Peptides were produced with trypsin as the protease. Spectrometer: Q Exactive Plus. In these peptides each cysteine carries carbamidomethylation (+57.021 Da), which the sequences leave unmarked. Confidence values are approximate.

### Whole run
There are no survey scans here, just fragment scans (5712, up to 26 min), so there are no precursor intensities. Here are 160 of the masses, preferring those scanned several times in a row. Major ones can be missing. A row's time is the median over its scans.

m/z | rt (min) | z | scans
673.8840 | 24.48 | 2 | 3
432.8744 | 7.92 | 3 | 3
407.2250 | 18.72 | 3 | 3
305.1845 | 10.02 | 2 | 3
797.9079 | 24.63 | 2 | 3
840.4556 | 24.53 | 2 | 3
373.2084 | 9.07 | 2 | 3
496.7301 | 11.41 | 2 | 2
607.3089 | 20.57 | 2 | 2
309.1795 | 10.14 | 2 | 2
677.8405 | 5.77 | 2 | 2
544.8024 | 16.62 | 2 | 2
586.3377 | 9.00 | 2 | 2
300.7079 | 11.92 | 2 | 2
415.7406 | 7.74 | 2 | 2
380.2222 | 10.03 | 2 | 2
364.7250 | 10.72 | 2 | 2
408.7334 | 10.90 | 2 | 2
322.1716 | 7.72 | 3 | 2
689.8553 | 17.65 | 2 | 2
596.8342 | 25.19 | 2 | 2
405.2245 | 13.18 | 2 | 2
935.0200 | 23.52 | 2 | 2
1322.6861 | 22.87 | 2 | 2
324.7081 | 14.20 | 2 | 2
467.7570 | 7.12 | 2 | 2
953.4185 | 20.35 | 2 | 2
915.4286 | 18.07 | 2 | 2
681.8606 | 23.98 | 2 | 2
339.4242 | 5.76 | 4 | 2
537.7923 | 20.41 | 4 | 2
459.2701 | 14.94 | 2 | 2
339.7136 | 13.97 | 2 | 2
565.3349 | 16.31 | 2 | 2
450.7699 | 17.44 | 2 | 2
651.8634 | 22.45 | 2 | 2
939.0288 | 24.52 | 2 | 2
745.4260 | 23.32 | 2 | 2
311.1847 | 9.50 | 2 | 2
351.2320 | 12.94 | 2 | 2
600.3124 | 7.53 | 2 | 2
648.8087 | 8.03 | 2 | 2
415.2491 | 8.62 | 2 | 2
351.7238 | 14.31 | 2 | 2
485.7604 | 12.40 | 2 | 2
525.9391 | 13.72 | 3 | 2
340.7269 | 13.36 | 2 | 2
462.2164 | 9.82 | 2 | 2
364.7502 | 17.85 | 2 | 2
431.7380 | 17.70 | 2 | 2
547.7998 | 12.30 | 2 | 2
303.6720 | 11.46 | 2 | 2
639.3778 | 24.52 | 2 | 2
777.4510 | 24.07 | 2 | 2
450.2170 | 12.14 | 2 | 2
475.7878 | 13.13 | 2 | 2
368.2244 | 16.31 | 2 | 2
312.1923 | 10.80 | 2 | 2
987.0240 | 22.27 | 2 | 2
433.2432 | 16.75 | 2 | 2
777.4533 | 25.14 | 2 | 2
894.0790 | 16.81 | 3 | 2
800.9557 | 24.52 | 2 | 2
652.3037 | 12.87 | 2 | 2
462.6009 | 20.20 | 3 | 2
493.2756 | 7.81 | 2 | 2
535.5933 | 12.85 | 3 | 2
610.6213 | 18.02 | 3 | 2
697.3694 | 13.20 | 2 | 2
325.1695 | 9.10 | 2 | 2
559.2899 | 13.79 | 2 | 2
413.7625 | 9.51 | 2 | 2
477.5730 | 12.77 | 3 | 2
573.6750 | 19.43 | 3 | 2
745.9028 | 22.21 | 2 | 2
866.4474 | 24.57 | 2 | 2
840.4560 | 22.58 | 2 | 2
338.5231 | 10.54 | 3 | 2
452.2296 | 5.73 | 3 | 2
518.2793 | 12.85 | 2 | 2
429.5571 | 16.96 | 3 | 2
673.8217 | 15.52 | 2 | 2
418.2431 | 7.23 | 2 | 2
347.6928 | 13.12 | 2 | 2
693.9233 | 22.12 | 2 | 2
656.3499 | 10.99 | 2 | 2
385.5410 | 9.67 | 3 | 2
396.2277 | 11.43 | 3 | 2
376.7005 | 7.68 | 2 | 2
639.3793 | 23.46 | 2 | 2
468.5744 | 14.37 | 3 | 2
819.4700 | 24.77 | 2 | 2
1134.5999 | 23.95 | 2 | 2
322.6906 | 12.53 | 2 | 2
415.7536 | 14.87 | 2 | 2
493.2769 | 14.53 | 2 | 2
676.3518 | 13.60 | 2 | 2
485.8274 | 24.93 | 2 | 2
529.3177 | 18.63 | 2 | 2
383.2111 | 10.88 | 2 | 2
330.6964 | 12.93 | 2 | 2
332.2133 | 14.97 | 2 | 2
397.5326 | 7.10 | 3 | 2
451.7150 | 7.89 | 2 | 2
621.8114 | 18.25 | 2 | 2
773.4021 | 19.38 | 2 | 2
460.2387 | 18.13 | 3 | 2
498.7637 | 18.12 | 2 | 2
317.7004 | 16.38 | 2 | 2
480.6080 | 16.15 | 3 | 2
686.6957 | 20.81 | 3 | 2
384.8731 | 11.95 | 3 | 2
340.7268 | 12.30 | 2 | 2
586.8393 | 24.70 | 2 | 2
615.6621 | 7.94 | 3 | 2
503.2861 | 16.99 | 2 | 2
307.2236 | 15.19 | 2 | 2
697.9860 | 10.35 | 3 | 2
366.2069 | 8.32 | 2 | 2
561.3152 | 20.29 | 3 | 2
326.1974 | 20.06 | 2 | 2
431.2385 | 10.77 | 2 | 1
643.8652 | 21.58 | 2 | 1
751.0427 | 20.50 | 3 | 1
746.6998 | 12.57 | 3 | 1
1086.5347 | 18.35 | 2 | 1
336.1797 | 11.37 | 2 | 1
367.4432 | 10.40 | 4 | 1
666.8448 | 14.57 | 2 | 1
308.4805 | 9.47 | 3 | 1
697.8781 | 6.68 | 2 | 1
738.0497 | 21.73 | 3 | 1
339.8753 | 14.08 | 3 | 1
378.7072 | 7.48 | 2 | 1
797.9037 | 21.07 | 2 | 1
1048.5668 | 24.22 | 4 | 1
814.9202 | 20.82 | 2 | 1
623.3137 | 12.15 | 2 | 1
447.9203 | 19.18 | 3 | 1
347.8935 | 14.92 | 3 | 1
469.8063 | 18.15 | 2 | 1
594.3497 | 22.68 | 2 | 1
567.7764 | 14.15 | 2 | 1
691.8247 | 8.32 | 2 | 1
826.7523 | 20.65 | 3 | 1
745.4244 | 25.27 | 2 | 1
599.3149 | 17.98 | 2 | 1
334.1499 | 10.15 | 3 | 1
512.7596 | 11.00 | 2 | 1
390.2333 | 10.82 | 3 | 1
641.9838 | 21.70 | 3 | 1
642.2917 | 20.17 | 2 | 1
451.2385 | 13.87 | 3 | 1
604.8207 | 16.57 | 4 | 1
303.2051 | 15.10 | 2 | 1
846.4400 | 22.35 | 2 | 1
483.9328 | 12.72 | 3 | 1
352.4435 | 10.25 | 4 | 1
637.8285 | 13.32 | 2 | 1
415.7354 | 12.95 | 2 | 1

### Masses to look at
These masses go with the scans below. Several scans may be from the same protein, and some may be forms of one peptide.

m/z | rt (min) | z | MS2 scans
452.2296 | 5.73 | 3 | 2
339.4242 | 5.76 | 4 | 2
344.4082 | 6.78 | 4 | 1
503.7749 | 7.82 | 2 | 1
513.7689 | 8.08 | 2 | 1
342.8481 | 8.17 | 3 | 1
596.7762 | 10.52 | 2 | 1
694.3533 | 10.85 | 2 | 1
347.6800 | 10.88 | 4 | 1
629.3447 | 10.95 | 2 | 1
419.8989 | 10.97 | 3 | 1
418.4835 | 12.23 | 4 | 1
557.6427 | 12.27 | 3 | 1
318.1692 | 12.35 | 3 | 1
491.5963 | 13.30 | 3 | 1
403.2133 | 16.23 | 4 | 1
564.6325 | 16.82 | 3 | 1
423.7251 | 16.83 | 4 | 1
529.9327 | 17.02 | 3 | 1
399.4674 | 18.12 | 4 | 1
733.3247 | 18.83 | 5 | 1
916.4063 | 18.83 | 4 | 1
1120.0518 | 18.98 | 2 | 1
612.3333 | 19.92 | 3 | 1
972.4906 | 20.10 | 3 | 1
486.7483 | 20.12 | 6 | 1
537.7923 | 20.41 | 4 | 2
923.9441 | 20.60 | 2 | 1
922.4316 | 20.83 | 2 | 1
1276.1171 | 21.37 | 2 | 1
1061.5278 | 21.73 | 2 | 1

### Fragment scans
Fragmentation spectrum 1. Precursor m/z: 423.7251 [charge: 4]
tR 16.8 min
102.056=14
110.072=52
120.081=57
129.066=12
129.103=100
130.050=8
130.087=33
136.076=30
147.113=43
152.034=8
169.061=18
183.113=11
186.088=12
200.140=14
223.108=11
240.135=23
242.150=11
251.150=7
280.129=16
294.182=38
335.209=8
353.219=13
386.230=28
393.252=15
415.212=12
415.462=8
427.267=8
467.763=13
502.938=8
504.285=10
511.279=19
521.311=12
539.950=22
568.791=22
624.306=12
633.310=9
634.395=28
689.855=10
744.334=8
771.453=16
Matches:
1. GQKLEDSYHLQVFK [99%]
Peak labels:
ion	m/z
immonium E	102.056
immonium H	110.072
immonium F	120.081
y1-H2O	129.103
y1-NH3	130.087
immonium Y	136.076
y1	147.113
b2-NH3	169.061
b2	186.088
int. LQ	242.150
int. HL	251.150
y2	294.182
y6++	386.230
y3	393.252
b4	427.267
y7++	467.763
y12+++	502.938
y4-NH3	504.285
y8++	511.279
y4	521.311
y9++	568.791
y10-H2O++	624.306
y10++	633.310
y5	634.395
y11++	689.855
y6	771.453

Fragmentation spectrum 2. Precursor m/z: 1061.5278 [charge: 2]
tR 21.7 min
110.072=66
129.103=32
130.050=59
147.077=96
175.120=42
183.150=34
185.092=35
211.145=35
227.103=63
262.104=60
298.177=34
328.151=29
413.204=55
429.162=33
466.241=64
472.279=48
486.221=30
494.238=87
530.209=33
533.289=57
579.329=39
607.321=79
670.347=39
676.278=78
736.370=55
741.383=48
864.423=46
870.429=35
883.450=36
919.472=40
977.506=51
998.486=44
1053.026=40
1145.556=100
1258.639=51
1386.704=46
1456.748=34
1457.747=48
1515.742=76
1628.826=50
Matches:
1. GLDAHLEQIFQEAHGMVAR [99%]
Peak labels:
ion	m/z
immonium H	110.072
y1	175.120
a5	466.241
b5	494.238
y5	533.289
a6	579.329
b6	607.321
y6	670.347
b7	736.370
y7	741.383
b8	864.423
y8	870.429
y15++	883.450
b9	977.506
y9	998.486
precursor-NH3++	1053.026
y10	1145.556
y11	1258.639
y12	1386.704
y13	1515.742
y14	1628.826

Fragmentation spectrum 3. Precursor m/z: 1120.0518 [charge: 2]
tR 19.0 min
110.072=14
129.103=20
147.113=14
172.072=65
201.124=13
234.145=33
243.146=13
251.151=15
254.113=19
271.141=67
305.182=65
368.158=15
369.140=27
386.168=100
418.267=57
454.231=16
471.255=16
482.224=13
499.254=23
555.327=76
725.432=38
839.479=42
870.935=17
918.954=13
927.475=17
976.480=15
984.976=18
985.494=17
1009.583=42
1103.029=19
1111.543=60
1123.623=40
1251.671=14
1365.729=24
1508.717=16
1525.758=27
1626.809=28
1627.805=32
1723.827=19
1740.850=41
Matches:
1. NGVDINTCNQNGLNGLHLASK [99%]
Peak labels:
ion	m/z
immonium H	110.072
y1-H2O	129.103
y1	147.113
b2	172.072
y2	234.145
a3	243.146
int. LH	251.151
b3-NH3	254.113
b3	271.141
y3	305.182
b4-H2O	368.158
b4-NH3	369.140
b4	386.168
y4	418.267
a5	471.255
b5-NH3	482.224
b5	499.254
y5	555.327
y7	725.432
y8	839.479
y16++	870.935
y17-NH3++	918.954
y17++	927.475
y18-NH3++	976.480
y18++	984.976
y10	1009.583
precursor-NH3++	1111.543
y11	1123.623
y12	1251.671
y13	1365.729
y14-NH3	1508.717
y14	1525.758
y15	1626.809
y15 13C	1627.805
y16-NH3	1723.827
y16	1740.850

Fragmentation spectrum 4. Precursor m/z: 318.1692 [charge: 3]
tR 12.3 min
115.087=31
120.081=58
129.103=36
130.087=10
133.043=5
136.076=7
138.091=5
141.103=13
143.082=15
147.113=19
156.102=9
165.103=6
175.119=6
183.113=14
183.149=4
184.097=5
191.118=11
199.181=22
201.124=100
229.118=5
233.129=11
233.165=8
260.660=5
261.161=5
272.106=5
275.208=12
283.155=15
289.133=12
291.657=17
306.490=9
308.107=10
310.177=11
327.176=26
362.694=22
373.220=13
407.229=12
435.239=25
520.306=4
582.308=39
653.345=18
Matches:
1. DLAAFCKK [99%]
Peak labels:
ion	m/z
int. AA-CO	115.087
immonium F	120.081
y1-H2O	129.103
y1-NH3	130.087
immonium C(cam)	133.043
int. AA	143.082
y1	147.113
a2	201.124
b2	229.118
y2	275.208
int. CK	289.133
y4++	291.657
int. FC	308.107
y5++	327.176
y6++	362.694
y3	435.239
y4	582.308
y5	653.345

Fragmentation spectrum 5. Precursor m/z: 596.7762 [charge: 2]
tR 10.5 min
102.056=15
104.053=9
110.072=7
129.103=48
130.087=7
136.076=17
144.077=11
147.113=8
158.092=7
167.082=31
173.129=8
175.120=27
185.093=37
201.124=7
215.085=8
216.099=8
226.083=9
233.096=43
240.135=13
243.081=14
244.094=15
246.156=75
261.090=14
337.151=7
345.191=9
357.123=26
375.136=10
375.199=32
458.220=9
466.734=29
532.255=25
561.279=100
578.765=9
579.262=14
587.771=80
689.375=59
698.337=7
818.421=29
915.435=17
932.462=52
Matches:
1. EMNEKWEAR [99%]
Peak labels:
ion	m/z
a1	102.056
immonium M	104.053
y1-NH3	158.092
y1	175.120
int. NE-CO	216.099
int. NE-H2O	226.083
a2	233.096
b2-H2O	243.081
int. NE	244.094
y2	246.156
b2	261.090
y5++	345.191
b3-H2O	357.123
b3	375.136
y3	375.199
y7-NH3++	458.220
y7++	466.734
y8++	532.255
y4	561.279
precursor-H2O++	587.771
y5	689.375
y6	818.421
y7-NH3	915.435
y7	932.462

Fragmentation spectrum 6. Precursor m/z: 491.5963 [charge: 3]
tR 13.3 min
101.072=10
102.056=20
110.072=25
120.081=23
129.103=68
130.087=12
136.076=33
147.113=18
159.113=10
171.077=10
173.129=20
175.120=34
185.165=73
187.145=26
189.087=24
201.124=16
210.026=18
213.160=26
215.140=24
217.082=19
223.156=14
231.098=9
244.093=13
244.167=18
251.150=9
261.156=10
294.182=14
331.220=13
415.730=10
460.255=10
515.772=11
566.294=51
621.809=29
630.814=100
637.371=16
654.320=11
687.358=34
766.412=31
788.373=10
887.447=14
Matches:
1. VLETAEEIQERR [99%]
Peak labels:
ion	m/z
immonium Q	101.072
immonium E	102.056
y1	175.120
a2	185.165
b2	213.160
int. ET	231.098
y2	331.220
y6++	415.730
y8++	515.772
y9++	566.294
y10-H2O++	621.809
y10++	630.814
y11++	687.358

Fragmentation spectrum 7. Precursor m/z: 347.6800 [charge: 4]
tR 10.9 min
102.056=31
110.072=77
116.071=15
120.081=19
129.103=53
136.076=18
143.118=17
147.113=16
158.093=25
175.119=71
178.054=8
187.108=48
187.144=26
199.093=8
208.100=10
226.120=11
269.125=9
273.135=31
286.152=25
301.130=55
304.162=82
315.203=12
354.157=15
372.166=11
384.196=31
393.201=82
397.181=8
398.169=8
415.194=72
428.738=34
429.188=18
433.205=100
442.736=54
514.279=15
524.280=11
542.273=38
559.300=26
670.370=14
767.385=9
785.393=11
Matches:
1. HYAGLKDVAEER [99%]
Peak labels:
ion	m/z
immonium E	102.056
immonium H	110.072
immonium Y	136.076
y1-NH3	158.093
y1	175.119
y3-H2O++	208.100
a2	273.135
y2-H2O	286.152
b2	301.130
y2	304.162
b3-H2O	354.157
b3	372.166
b7-H2O++	384.196
b7++	393.201
y3-H2O	415.194
b4	429.188
y3	433.205
b8++	442.736
a5	514.279
b5	542.273
b6	670.370
b7-H2O	767.385
b7	785.393

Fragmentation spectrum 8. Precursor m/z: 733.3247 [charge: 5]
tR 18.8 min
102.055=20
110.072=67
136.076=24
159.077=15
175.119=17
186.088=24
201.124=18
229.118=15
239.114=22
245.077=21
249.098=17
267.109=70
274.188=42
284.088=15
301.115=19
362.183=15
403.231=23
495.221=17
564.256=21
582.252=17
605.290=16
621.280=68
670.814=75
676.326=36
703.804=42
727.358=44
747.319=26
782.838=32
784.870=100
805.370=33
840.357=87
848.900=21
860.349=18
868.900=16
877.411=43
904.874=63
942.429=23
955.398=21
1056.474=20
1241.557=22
Matches:
1. HEIDSYDDRFQSADETGQDLVNANHEASDEVR [99%]
Peak labels:
ion	m/z
immonium E	102.055
immonium H	110.072
immonium Y	136.076
int. SA	159.077
y1	175.119
int. GQ	186.088
int. ID-CO	201.124
int. ID	229.118
a2	239.114
int. DE	245.077
b2-H2O	249.098
b2	267.109
y2	274.188
int. GQD	301.115
b3-H2O	362.183
y3	403.231
b4	495.221
y10++	564.256
b5	582.252
y5	605.290
y11++	621.280
y12++	670.814
y6	676.326
b11++	703.804
y13++	727.358
b12++	747.319
b13++	782.838
y14++	784.870
y7	805.370
b14++	840.357
y15++	848.900
b7	860.349
y16-NH3++	868.900
y16++	877.411
b15++	904.874
y8	942.429
b16++	955.398
y9	1056.474
y11	1241.557

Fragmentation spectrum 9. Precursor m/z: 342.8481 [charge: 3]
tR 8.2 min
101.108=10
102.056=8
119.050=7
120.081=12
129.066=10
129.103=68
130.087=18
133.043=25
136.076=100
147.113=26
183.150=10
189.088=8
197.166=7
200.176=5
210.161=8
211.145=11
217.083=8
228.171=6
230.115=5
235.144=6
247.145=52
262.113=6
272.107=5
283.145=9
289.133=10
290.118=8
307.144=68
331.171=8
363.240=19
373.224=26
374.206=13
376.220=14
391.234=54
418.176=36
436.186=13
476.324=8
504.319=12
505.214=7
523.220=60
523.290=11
Matches:
1. KVYLSECK [99%]
Peak labels:
ion	m/z
a1	101.108
immonium E	102.056
y1-H2O	129.103
y1-NH3	130.087
immonium C(cam)	133.043
immonium Y	136.076
y1	147.113
int. SE-CO	189.088
a2	200.176
b2-H2O	210.161
b2-NH3	211.145
int. SE	217.083
b2	228.171
y4++	262.113
y2-H2O	289.133
y2-NH3	290.118
y2	307.144
a3	363.240
b3-H2O	373.224
b3-NH3	374.206
int. VYL	376.220
b3	391.234
y3-H2O	418.176
y3	436.186
a4	476.324
b4	504.319
y4	523.220

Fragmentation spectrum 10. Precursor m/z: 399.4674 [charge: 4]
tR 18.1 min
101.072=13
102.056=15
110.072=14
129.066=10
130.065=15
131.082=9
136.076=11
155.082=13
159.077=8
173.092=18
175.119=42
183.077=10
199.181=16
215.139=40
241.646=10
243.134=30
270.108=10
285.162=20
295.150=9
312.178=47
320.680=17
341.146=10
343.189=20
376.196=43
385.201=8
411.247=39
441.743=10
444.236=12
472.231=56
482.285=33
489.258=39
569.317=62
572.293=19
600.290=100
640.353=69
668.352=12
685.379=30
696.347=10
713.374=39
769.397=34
Matches:
1. RWEQLLEASAVHR [99%]
Peak labels:
ion	m/z
immonium Q	101.072
immonium E	102.056
immonium H	110.072
int. AS-CO	131.082
int. AS	159.077
y1	175.119
int. LE-CO	215.139
y4++	241.646
int. LE	243.134
y5++	285.162
y2-NH3	295.150
y2	312.178
y6++	320.680
b2	343.189
y7-H2O++	376.196
y7++	385.201
y3	411.247
y8++	441.743
a3	444.236
b3	472.231
y4	482.285
y5	569.317
a4	572.293
b4	600.290
y6	640.353
a5	685.379
b5-NH3	696.347
b5	713.374
y7	769.397

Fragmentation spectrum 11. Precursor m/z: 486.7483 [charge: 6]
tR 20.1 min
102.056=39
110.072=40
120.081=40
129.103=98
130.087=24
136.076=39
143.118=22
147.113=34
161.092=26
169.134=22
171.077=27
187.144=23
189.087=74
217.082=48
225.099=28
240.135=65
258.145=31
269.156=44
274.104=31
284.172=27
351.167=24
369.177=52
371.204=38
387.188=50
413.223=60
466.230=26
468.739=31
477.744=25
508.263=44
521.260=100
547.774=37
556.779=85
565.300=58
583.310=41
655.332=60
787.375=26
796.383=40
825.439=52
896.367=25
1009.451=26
Matches:
1. EKEPVLTSEDYGKDLVASEGLFHSHK [99%]
Peak labels:
ion	m/z
a1	102.056
immonium H	110.072
immonium F	120.081
y1-H2O	129.103
y1-NH3	130.087
immonium Y	136.076
y1	147.113
int. TS-CO	161.092
int. TS-H2O	171.077
int. TS	189.087
int. SE	217.082
int. HS	225.099
b2-H2O	240.135
b2	258.145
int. SEG	274.104
y2	284.172
b3-H2O	369.177
y3	371.204
b3	387.188
y7++	413.223
b4-H2O	466.230
y8-H2O++	468.739
y8++	477.744
y4	508.263
y9++	521.260
y10-H2O++	547.774
y10++	556.779
b5-H2O	565.300
b5	583.310
y5	655.332
b14-H2O++	787.375
b14++	796.383
y7	825.439

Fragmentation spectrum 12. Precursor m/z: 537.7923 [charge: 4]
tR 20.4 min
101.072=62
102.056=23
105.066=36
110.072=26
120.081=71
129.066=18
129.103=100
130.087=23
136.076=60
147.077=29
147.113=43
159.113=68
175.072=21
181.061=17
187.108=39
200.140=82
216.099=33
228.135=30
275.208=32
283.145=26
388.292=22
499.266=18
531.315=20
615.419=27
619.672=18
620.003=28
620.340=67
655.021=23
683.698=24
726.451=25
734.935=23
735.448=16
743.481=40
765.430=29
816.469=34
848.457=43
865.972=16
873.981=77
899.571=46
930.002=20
Matches:
1. VSSQDYGRDLQGVQNLLKK [99%]
Peak labels:
ion	m/z
immonium Q	101.072
y1-H2O	129.103
y1-NH3	130.087
immonium Y	136.076
y1	147.113
a2	159.113
b2	187.108
y2	275.208
y3	388.292
y5	615.419
y18+++	683.698
y6-NH3	726.451
y13++	734.935
y6	743.481
y14++	816.469
y15++	873.981
y8	899.571

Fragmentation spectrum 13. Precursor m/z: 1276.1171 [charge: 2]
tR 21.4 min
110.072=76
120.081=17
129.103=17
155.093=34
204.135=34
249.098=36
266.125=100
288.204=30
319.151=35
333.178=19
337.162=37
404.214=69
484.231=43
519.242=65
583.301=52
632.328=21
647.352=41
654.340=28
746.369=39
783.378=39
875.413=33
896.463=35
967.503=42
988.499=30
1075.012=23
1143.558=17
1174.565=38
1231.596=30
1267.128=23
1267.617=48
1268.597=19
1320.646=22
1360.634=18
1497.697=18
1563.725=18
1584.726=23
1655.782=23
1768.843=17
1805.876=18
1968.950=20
Matches:
1. HQAFVAELASHEGWLENIDAEGK [99%]
Peak labels:
ion	m/z
immonium H	110.072
immonium F	120.081
y1-H2O	129.103
y2	204.135
b2-NH3	249.098
b2	266.125
b3-H2O	319.151
y3	333.178
b3	337.162
y4	404.214
b4	484.231
y5	519.242
b5	583.301
y6	632.328
b6	654.340
y7	746.369
b7	783.378
y8	875.413
b8	896.463
b9	967.503
y9	988.499
y21++	1143.558
y10	1174.565
y11	1231.596
precursor-NH3++	1267.617
b12	1320.646
y12	1360.634
y13	1497.697
b14	1563.725
y14	1584.726
y15	1655.782
y16	1768.843
b16	1805.876
y18	1968.950

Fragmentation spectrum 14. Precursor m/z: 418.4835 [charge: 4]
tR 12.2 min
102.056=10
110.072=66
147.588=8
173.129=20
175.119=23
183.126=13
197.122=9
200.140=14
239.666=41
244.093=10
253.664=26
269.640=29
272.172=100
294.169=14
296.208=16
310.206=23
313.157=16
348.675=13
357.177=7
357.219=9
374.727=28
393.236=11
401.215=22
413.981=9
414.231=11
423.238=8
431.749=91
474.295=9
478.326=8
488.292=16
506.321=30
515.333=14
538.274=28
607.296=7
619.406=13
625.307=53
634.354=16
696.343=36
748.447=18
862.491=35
Matches:
1. HRVILENIASHEPR [99%]
Peak labels:
ion	m/z
immonium E	102.056
immonium H	110.072
b2++	147.588
y1	175.119
b3++	197.122
int. EN	244.093
b4++	253.664
y4++	269.640
y2	272.172
b2	294.169
b5++	310.206
y5++	313.157
y6++	348.675
int. LEN	357.177
b6++	374.727
b3	393.236
y3	401.215
precursor-H2O++++	413.981
precursor-NH3++++	414.231
b7-NH3++	423.238
b7++	431.749
a4	478.326
b8++	488.292
b4	506.321
y4	538.274
y5-H2O	607.296
b5	619.406
y5	625.307
y6	696.343
b6	748.447
b7	862.491

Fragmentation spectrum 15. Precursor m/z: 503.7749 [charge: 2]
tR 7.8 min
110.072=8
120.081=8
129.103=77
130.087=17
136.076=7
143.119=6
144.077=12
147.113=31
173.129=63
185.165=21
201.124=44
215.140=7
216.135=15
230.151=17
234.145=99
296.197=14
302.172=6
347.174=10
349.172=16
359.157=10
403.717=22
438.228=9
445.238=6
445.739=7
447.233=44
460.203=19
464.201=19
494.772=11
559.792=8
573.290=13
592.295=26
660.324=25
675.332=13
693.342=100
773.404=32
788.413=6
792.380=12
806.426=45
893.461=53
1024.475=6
Matches:
1. KIWMVDSK [60%]
2. LISTSDDKK [20%]
3. another sequence or form [20%]
Peak labels (best match):
ion	m/z
y1-H2O	129.103
y1-NH3	130.087
y1	147.113
y2-H2O	216.135
y2	234.145
y3	349.172
precursor-H2O++	494.772
b6	773.404

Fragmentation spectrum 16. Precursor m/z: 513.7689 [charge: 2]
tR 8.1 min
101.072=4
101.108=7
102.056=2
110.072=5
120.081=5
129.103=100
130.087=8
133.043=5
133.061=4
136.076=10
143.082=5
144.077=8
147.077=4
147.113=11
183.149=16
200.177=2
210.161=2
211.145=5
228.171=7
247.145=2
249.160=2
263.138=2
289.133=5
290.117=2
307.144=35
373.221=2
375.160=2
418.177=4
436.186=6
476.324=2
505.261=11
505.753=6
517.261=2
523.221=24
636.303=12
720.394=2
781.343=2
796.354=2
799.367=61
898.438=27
Same neutral mass as scan 9, at another charge and at about the same time. Shared peaks include scan 9's b2, y1, y2, y3 and y4.
Matches:
1. KVYLSECK [99%]
Peak labels:
ion	m/z
a1	101.108
immonium E	102.056
y1-H2O	129.103
y1-NH3	130.087
immonium C(cam)	133.043
immonium Y	136.076
y1	147.113
a2	200.177
b2-H2O	210.161
b2-NH3	211.145
b2	228.171
int. VY	263.138
y2-H2O	289.133
y2-NH3	290.117
y2	307.144
b3-H2O	373.221
y3-H2O	418.177
y3	436.186
precursor-NH3++	505.261
y4	523.221
y5	636.303
b6	720.394
y6	799.367
y7	898.438

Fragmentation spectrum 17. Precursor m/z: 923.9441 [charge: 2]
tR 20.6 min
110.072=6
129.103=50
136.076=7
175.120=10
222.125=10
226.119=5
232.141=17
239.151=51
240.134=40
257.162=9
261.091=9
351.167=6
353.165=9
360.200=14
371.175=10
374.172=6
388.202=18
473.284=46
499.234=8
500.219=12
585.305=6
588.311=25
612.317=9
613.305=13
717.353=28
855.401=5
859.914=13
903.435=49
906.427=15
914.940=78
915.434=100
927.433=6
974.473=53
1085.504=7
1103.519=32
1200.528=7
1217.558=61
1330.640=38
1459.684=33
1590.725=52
Matches:
1. QKMELNEAWEDLQGR [99%]
Peak labels:
ion	m/z
y1	175.120
y2	232.141
b2-H2O	239.151
b2-NH3	240.134
b2	257.162
int. ME	261.091
y3	360.200
b3-NH3	371.175
b3	388.202
y4	473.284
b4-H2O	499.234
b4-NH3	500.219
y5	588.311
b5-H2O	612.317
b5-NH3	613.305
y6	717.353
b7-H2O	855.401
y14++	859.914
y7	903.435
precursor-H2O++	914.940
precursor-NH3++	915.434
b8-NH3	927.433
y8	974.473
y9-H2O	1085.504
y9	1103.519
y10-NH3	1200.528
y10	1217.558
y11	1330.640
y12	1459.684
y13	1590.725

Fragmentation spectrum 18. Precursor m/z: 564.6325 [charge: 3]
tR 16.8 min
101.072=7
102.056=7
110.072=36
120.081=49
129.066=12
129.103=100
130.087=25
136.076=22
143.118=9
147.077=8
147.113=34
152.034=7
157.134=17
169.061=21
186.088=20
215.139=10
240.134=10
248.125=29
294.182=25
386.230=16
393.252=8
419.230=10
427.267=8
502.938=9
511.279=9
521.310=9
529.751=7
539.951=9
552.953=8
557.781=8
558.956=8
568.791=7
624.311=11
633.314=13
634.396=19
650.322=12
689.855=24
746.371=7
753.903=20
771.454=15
Same neutral mass as scan 1, in a different charge state and at about the same time. Recurring here: that scan's y5, y6, y6++, y8++, y9++, y10++, y11++ and y12+++.
Matches:
1. GQKLEDSYHLQVFK [99%]
Peak labels:
ion	m/z
immonium Q	101.072
immonium E	102.056
immonium H	110.072
immonium F	120.081
y1-H2O	129.103
y1-NH3	130.087
immonium Y	136.076
y1	147.113
b2-NH3	169.061
b2	186.088
y2	294.182
y6++	386.230
y3	393.252
b4	427.267
y12+++	502.938
y8++	511.279
y4	521.310
b9++	529.751
precursor-NH3+++	558.956
y9++	568.791
y10-H2O++	624.311
y10++	633.314
y5	634.396
b11++	650.322
y11++	689.855
y12++	753.903
y6	771.454

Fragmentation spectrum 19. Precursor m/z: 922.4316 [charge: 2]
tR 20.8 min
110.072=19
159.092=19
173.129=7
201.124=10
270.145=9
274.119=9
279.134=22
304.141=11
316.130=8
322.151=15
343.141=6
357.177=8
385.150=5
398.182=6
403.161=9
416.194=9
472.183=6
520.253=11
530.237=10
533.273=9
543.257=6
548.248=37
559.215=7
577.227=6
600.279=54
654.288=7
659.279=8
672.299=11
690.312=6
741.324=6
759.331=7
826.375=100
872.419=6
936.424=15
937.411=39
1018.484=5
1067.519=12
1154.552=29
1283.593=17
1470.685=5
Matches:
1. LSSSWESLQPEPSHPY [99%]
Peak labels:
ion	m/z
immonium H	110.072
immonium W	159.092
a2	173.129
b2	201.124
b3-H2O	270.145
int. SW	274.119
y2	279.134
int. PSH-H2O	304.141
int. WE	316.130
int. PSH	322.151
b4-H2O	357.177
int. SWE-H2O	385.150
y3-H2O	398.182
int. SWE	403.161
y3	416.194
b5-H2O	543.257
int. PEPSH	548.248
y5	600.279
b6-H2O	672.299
b6	690.312
b7-H2O	759.331
y7	826.375
b8-H2O	872.419
y8-H2O	936.424
y8-NH3	937.411
b9	1018.484
y9	1067.519
y10	1154.552
y11	1283.593

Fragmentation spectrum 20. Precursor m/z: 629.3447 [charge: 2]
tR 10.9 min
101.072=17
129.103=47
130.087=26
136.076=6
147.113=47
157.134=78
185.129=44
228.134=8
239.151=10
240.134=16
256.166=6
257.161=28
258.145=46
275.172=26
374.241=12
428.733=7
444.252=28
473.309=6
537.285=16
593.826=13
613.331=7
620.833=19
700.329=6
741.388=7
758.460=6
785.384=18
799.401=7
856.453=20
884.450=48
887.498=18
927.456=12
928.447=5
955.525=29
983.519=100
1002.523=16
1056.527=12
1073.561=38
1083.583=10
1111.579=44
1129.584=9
Matches:
1. ALADEREVVQK [99%]
Peak labels:
ion	m/z
immonium Q	101.072
y1-H2O	129.103
y1-NH3	130.087
y1	147.113
a2	157.134
b2	185.129
int. VQ	228.134
b3	256.166
y2-H2O	257.161
y2-NH3	258.145
y2	275.172
y3	374.241
y7++	444.252
y4	473.309
y9++	537.285
y10++	593.826
precursor-NH3++	620.833
y6	758.460
b7	785.384
a8	856.453
b8	884.450
y7	887.498
a9	955.525
b9	983.519
y8	1002.523
y9-NH3	1056.527
y9	1073.561
a10	1083.583
b10	1111.579

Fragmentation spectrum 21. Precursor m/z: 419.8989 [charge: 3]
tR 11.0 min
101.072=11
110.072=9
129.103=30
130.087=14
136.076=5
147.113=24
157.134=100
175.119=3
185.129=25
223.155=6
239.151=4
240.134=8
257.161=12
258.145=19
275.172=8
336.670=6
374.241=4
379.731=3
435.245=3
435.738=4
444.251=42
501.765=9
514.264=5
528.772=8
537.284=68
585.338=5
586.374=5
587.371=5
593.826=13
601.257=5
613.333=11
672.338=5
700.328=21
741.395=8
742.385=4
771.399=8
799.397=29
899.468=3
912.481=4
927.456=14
Same neutral mass as scan 20, in a different charge state and at about the same time. Recurring here: that scan's b2, y1, y2, y3, y7++, y9++ and y10++.
Matches:
1. ALADEREVVQK [99%]
Peak labels:
ion	m/z
immonium Q	101.072
y1-H2O	129.103
y1-NH3	130.087
y1	147.113
a2	157.134
b2	185.129
y2-H2O	257.161
y2-NH3	258.145
y2	275.172
y3	374.241
y6++	379.731
y7-H2O++	435.245
y7-NH3++	435.738
y7++	444.251
y8++	501.765
int. EREV	514.264
y9-NH3++	528.772
y9++	537.284
y10++	593.826

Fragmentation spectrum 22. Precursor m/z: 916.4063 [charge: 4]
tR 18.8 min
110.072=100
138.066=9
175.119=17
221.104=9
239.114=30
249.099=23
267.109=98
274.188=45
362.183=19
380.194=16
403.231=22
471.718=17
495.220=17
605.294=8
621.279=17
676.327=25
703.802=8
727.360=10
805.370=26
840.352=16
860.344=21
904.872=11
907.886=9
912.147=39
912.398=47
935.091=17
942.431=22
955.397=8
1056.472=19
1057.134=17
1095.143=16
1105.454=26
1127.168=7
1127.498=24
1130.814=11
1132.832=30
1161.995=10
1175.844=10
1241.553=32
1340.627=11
Same neutral mass as scan 8, in a different charge state and at about the same time. The peaks in common include that scan's y5, y6, y7, y8, y9, y11, y11++ and y13++.
Matches:
1. HEIDSYDDRFQSADETGQDLVNANHEASDEVR [99%]
Peak labels:
ion	m/z
immonium H	110.072
y1	175.119
a2	239.114
b2-H2O	249.099
b2	267.109
y2	274.188
b3-H2O	362.183
b3	380.194
y3	403.231
y8++	471.718
b4	495.220
y5	605.294
y11++	621.279
y6	676.327
b11++	703.802
y13++	727.360
y7	805.370
b14++	840.352
b7	860.344
b15++	904.872
precursor-NH3++++	912.147
precursor-NH3++++ 13C	912.398
y25+++	935.091
y8	942.431
b16++	955.397
y9	1056.472
y29+++	1095.143
b19++	1105.454
y30+++	1132.832
b20++	1161.995
y31+++	1175.844
y11	1241.553
y12	1340.627

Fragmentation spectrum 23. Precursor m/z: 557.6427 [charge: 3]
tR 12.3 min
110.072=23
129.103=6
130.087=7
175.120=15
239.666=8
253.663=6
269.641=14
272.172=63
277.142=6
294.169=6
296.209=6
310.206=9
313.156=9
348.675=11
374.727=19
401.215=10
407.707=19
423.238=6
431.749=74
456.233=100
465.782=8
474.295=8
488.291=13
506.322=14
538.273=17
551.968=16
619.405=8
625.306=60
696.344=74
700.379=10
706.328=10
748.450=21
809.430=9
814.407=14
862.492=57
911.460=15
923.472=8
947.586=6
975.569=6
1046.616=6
The same neutral mass as scan 14, in a different charge state and at about the same time. The peaks in common include scan 14's y2, y3, y4, y4++, y5, y5++, y6 and y6++.
Matches:
1. HRVILENIASHEPR [99%]
Peak labels:
ion	m/z
immonium H	110.072
y1	175.120
b4++	253.663
y4++	269.641
y2	272.172
b2-NH3	277.142
b2	294.169
b5++	310.206
y5++	313.156
y6++	348.675
b6++	374.727
y3	401.215
b7-NH3++	423.238
b7++	431.749
b8++	488.291
b4	506.322
y4	538.273
precursor-NH3+++	551.968
b5	619.405
y5	625.306
y6	696.344
b12++	700.379
b6	748.450
y7	809.430
b7	862.492
y8	923.472
a8	947.586
b8	975.569
b9	1046.616

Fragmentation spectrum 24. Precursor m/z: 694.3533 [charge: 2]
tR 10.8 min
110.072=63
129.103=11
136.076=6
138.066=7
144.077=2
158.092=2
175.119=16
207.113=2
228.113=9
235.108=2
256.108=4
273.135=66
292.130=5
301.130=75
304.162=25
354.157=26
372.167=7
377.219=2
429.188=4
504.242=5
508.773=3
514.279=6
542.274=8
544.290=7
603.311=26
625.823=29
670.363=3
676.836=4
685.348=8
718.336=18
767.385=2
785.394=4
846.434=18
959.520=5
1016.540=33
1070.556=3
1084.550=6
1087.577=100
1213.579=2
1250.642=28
Same neutral mass as scan 7, at another charge and at about the same time. The peaks in common include scan 7's b2, b3, b4, b5, b6, b7, y1 and y2.
Matches:
1. HYAGLKDVAEER [99%]
Peak labels:
ion	m/z
immonium H	110.072
immonium Y	136.076
y1-NH3	158.092
y1	175.119
int. YA-CO	207.113
int. YA	235.108
a2	273.135
int. YAG	292.130
b2	301.130
y2	304.162
b3-H2O	354.157
b3	372.167
b4	429.188
y4	504.242
y9++	508.773
a5	514.279
b5	542.274
y10++	544.290
y5	603.311
y11++	625.823
b6	670.363
precursor-H2O++	685.348
y6	718.336
b7-H2O	767.385
b7	785.394
y7	846.434
y8	959.520
y9	1016.540
y10-NH3	1070.556
b10	1084.550
y10	1087.577
b11	1213.579
y11	1250.642

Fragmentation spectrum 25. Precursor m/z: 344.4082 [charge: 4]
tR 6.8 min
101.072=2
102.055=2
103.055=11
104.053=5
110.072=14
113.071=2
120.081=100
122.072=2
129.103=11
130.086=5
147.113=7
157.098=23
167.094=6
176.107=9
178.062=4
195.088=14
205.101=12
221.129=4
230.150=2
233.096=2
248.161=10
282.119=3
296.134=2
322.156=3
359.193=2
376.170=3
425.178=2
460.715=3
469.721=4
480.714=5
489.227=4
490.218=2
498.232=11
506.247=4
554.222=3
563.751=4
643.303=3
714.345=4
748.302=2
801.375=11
Matches:
1. FTMGHSAHEETK [99%]
Peak labels:
ion	m/z
immonium E	102.055
immonium M	104.053
immonium H	110.072
immonium F	120.081
y1-H2O	129.103
y1-NH3	130.086
y1	147.113
int. GH-CO	167.094
int. GH	195.088
int. TM-CO	205.101
a2	221.129
y2-H2O	230.150
int. TM	233.096
y2	248.161
int. GHS	282.119
int. HSA	296.134
y5++	322.156
y3-H2O	359.193
y10+++	376.170
int. SAHE	425.178
y8-H2O++	460.715
y8++	469.721
y9++	498.232
y4	506.247
y10++	563.751
y5	643.303
y6	714.345
y7	801.375

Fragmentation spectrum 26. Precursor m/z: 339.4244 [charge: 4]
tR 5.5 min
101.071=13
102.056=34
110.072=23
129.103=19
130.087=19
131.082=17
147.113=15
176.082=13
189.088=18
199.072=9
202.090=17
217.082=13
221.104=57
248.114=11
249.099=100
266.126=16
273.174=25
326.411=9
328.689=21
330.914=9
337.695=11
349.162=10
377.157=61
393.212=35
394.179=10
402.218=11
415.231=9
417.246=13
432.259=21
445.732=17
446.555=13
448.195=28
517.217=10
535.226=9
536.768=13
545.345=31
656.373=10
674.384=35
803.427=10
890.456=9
Matches:
1. QHQASEEIREK [99%]
Peak labels:
ion	m/z
a1	101.071
immonium E	102.056
immonium H	110.072
y1-H2O	129.103
y1-NH3	130.087
y1	147.113
int. SE-CO	189.088
int. SE-H2O	199.072
int. SE	217.082
b2-H2O	248.114
b2-NH3	249.099
b2	266.126
y4++	273.174
y5-H2O++	328.689
y5++	337.695
b3-NH3	377.157
y6-H2O++	393.212
b3	394.179
y6++	402.218
y3-NH3	415.231
y3	432.259
y7++	445.732
b4-NH3	448.195
b5-NH3	535.226
y9-NH3++	536.768
y4	545.345
y5-H2O	656.373
y5	674.384
y6	803.427
y7	890.456

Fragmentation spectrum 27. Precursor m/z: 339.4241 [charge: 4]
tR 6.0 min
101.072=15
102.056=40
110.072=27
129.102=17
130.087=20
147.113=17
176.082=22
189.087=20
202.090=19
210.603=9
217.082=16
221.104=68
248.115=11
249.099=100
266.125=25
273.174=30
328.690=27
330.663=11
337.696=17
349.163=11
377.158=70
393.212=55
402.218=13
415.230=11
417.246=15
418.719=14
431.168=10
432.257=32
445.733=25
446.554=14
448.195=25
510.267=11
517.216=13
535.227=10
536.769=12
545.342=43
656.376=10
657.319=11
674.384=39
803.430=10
Same precursor as scan 26. Recurring here: that scan's y3, y4, y4++, y5, y5++, y6, y6++ and y7++.
Matches:
1. QHQASEEIREK [99%]
Peak labels:
ion	m/z
a1	101.072
immonium E	102.056
immonium H	110.072
y1-H2O	129.102
y1-NH3	130.087
y1	147.113
int. SE-CO	189.087
int. SE	217.082
b2-H2O	248.115
b2-NH3	249.099
b2	266.125
y4++	273.174
y5-H2O++	328.690
y5++	337.696
b3-NH3	377.158
y6-H2O++	393.212
y6++	402.218
y3-NH3	415.230
y3	432.257
y7++	445.733
b4-NH3	448.195
b5-NH3	535.227
y9-NH3++	536.769
y4	545.342
y5-H2O	656.376
y5	674.384
y6	803.430

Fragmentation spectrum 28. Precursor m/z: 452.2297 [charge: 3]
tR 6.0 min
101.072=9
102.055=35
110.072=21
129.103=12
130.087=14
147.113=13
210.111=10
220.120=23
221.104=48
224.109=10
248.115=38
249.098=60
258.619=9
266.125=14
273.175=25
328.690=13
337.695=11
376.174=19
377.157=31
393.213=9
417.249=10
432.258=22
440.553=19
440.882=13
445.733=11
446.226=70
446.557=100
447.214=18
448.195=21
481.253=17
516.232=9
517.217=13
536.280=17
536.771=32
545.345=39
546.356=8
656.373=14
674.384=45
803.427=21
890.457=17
The same neutral mass as scan 27, at another charge and at about the same time. Recurring here: scan 27's y1, y3, y4, y4++, y5, y5++, y6 and y7++.
Matches:
1. QHQASEEIREK [99%]
Peak labels:
ion	m/z
a1	101.072
immonium E	102.055
immonium H	110.072
y1-H2O	129.103
y1-NH3	130.087
y1	147.113
b4-H2O++	224.109
b2-H2O	248.115
b2-NH3	249.098
b2	266.125
y4++	273.175
y5-H2O++	328.690
y5++	337.695
b3-H2O	376.174
b3-NH3	377.157
y6-H2O++	393.213
y3	432.258
y7++	445.733
precursor-H2O+++	446.226
precursor-NH3+++	446.557
b4-H2O	447.214
b4-NH3	448.195
y8++	481.253
y9-H2O++	536.280
y9-NH3++	536.771
y4	545.345
y5-H2O	656.373
y5	674.384
y6	803.427
y7	890.457

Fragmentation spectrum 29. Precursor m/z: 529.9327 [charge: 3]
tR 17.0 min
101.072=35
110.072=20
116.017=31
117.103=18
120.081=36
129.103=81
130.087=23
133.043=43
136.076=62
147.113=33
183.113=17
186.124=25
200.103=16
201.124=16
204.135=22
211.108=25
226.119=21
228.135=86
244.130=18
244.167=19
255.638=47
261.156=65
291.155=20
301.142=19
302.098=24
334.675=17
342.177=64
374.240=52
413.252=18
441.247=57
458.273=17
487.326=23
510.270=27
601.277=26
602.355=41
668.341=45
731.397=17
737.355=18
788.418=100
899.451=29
Matches:
1. VQNVCAQGEDILNK [99%]
Peak labels:
ion	m/z
immonium Q	101.072
y1-H2O	129.103
y1-NH3	130.087
immonium C(cam)	133.043
y1	147.113
int. AQ	200.103
b2-NH3	211.108
b2	228.135
y2-NH3	244.130
y4++	244.167
y2	261.156
int. GED	302.098
b3	342.177
y3	374.240
a4	413.252
b4	441.247
y4	487.326
b5	601.277
y5	602.355
y6	731.397
y7	788.418
y8-NH3	899.451

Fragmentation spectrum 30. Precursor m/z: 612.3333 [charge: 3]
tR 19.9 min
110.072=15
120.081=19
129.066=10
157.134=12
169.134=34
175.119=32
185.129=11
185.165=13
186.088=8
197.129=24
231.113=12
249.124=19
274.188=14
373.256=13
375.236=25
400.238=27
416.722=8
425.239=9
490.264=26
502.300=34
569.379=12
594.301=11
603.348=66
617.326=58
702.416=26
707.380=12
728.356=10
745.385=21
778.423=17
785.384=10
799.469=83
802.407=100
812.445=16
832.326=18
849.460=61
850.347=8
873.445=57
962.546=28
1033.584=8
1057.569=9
Matches:
1. GNTALHIAALAGQDEVVR [99%]
Peak labels:
ion	m/z
immonium H	110.072
int. AG	129.066
int. AL-CO	157.134
y1	175.119
int. AL	185.129
int. GQ	186.088
y2	274.188
y3	373.256
b9-NH3++	416.722
y4	502.300
b6	594.301
y5	617.326
b7	707.380
y6-NH3	728.356
y6	745.385
b8	778.423
y7-NH3	785.384
y7	802.407
b9	849.460
y8	873.445
b10	962.546
b11	1033.584
y10	1057.569
Probably mixed in: EFSENKDIAPVIDVTR (3+, m/z 611.65): y3 375.236, y4 490.264, y5 603.348, y6 702.416, y7 799.469

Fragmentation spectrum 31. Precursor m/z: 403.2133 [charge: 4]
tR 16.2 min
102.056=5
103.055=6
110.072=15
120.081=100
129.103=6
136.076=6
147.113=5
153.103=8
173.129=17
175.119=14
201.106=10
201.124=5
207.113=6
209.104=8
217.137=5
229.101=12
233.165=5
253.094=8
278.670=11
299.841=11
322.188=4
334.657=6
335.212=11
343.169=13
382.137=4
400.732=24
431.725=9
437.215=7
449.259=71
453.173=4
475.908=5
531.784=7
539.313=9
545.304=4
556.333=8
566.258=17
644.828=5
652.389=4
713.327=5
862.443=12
Matches:
1. LAHDEFPMLPQRR [99%]
Peak labels:
ion	m/z
immonium E	102.056
immonium H	110.072
immonium F	120.081
y1	175.119
int. PM-CO	201.106
int. AH	209.104
int. PM	229.101
int. HD	253.094
y4++	278.670
y7+++	299.841
b3	322.188
y5++	335.212
int. HDE	382.137
y6++	400.732
b4	437.215
y7++	449.259
int. AHDE	453.173
y11+++	475.908
y4	556.333
b5	566.258
y10++	644.828
y5-NH3	652.389
b6	713.327

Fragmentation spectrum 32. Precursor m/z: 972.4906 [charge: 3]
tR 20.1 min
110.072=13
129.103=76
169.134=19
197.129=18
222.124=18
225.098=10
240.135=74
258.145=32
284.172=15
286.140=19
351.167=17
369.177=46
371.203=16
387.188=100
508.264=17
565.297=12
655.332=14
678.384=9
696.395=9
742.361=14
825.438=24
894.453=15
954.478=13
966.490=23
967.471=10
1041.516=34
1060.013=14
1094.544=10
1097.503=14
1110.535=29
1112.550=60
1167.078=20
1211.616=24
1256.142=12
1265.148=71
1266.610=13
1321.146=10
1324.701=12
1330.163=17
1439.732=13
The same neutral mass as scan 11, at another charge and at about the same time. Shared peaks include that scan's b2, b3, y2, y3, y4, y5 and y7.
Matches:
1. EKEPVLTSEDYGKDLVASEGLFHSHK [99%]
Peak labels:
ion	m/z
immonium H	110.072
y1-H2O	129.103
int. PV-CO	169.134
int. PV	197.129
int. HS	225.098
b2-H2O	240.135
b2	258.145
y2	284.172
b3-H2O	369.177
y3	371.203
b3	387.188
y4	508.264
b5-H2O	565.297
y5	655.332
b6-H2O	678.384
b6	696.395
y7	825.438
y16++	894.453
y8	954.478
precursor-H2O+++	966.490
y9	1041.516
y19++	1060.013
y10-H2O	1094.544
y20++	1110.535
y10	1112.550
y21++	1167.078
y11	1211.616
y23-H2O++	1256.142
y23++	1265.148
y24-NH3++	1321.146
y12	1324.701
y13	1439.732

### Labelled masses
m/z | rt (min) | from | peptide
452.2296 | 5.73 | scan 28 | QHQASEEIREK
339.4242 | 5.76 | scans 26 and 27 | QHQASEEIREK
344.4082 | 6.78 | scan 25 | FTMGHSAHEETK
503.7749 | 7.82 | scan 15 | KIWMVDSK (uncertain)
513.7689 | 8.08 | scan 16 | KVYLSECK
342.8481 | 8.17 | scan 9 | KVYLSECK
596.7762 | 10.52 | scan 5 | EMNEKWEAR
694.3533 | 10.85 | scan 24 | HYAGLKDVAEER
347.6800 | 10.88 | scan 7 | HYAGLKDVAEER
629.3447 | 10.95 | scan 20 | ALADEREVVQK
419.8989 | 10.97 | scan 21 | ALADEREVVQK
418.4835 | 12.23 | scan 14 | HRVILENIASHEPR
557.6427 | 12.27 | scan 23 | HRVILENIASHEPR
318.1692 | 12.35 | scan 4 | DLAAFCKK
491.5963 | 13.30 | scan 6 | VLETAEEIQERR
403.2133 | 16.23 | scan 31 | LAHDEFPMLPQRR
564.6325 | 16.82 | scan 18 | GQKLEDSYHLQVFK
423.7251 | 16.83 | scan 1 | GQKLEDSYHLQVFK
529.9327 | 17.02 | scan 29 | VQNVCAQGEDILNK
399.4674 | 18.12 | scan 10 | RWEQLLEASAVHR
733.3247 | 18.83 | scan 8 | HEIDSYDDRFQSADETGQDLVNANHEASDEVR
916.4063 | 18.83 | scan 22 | HEIDSYDDRFQSADETGQDLVNANHEASDEVR
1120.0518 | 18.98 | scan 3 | NGVDINTCNQNGLNGLHLASK
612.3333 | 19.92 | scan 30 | GNTALHIAALAGQDEVVR
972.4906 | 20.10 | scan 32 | EKEPVLTSEDYGKDLVASEGLFHSHK
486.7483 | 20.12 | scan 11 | EKEPVLTSEDYGKDLVASEGLFHSHK
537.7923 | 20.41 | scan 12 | VSSQDYGRDLQGVQNLLKK
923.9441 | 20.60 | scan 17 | QKMELNEAWEDLQGR
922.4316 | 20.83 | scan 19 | LSSSWESLQPEPSHPY
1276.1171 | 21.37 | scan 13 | HQAFVAELASHEGWLENIDAEGK
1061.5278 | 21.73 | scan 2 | GLDAHLEQIFQEAHGMVAR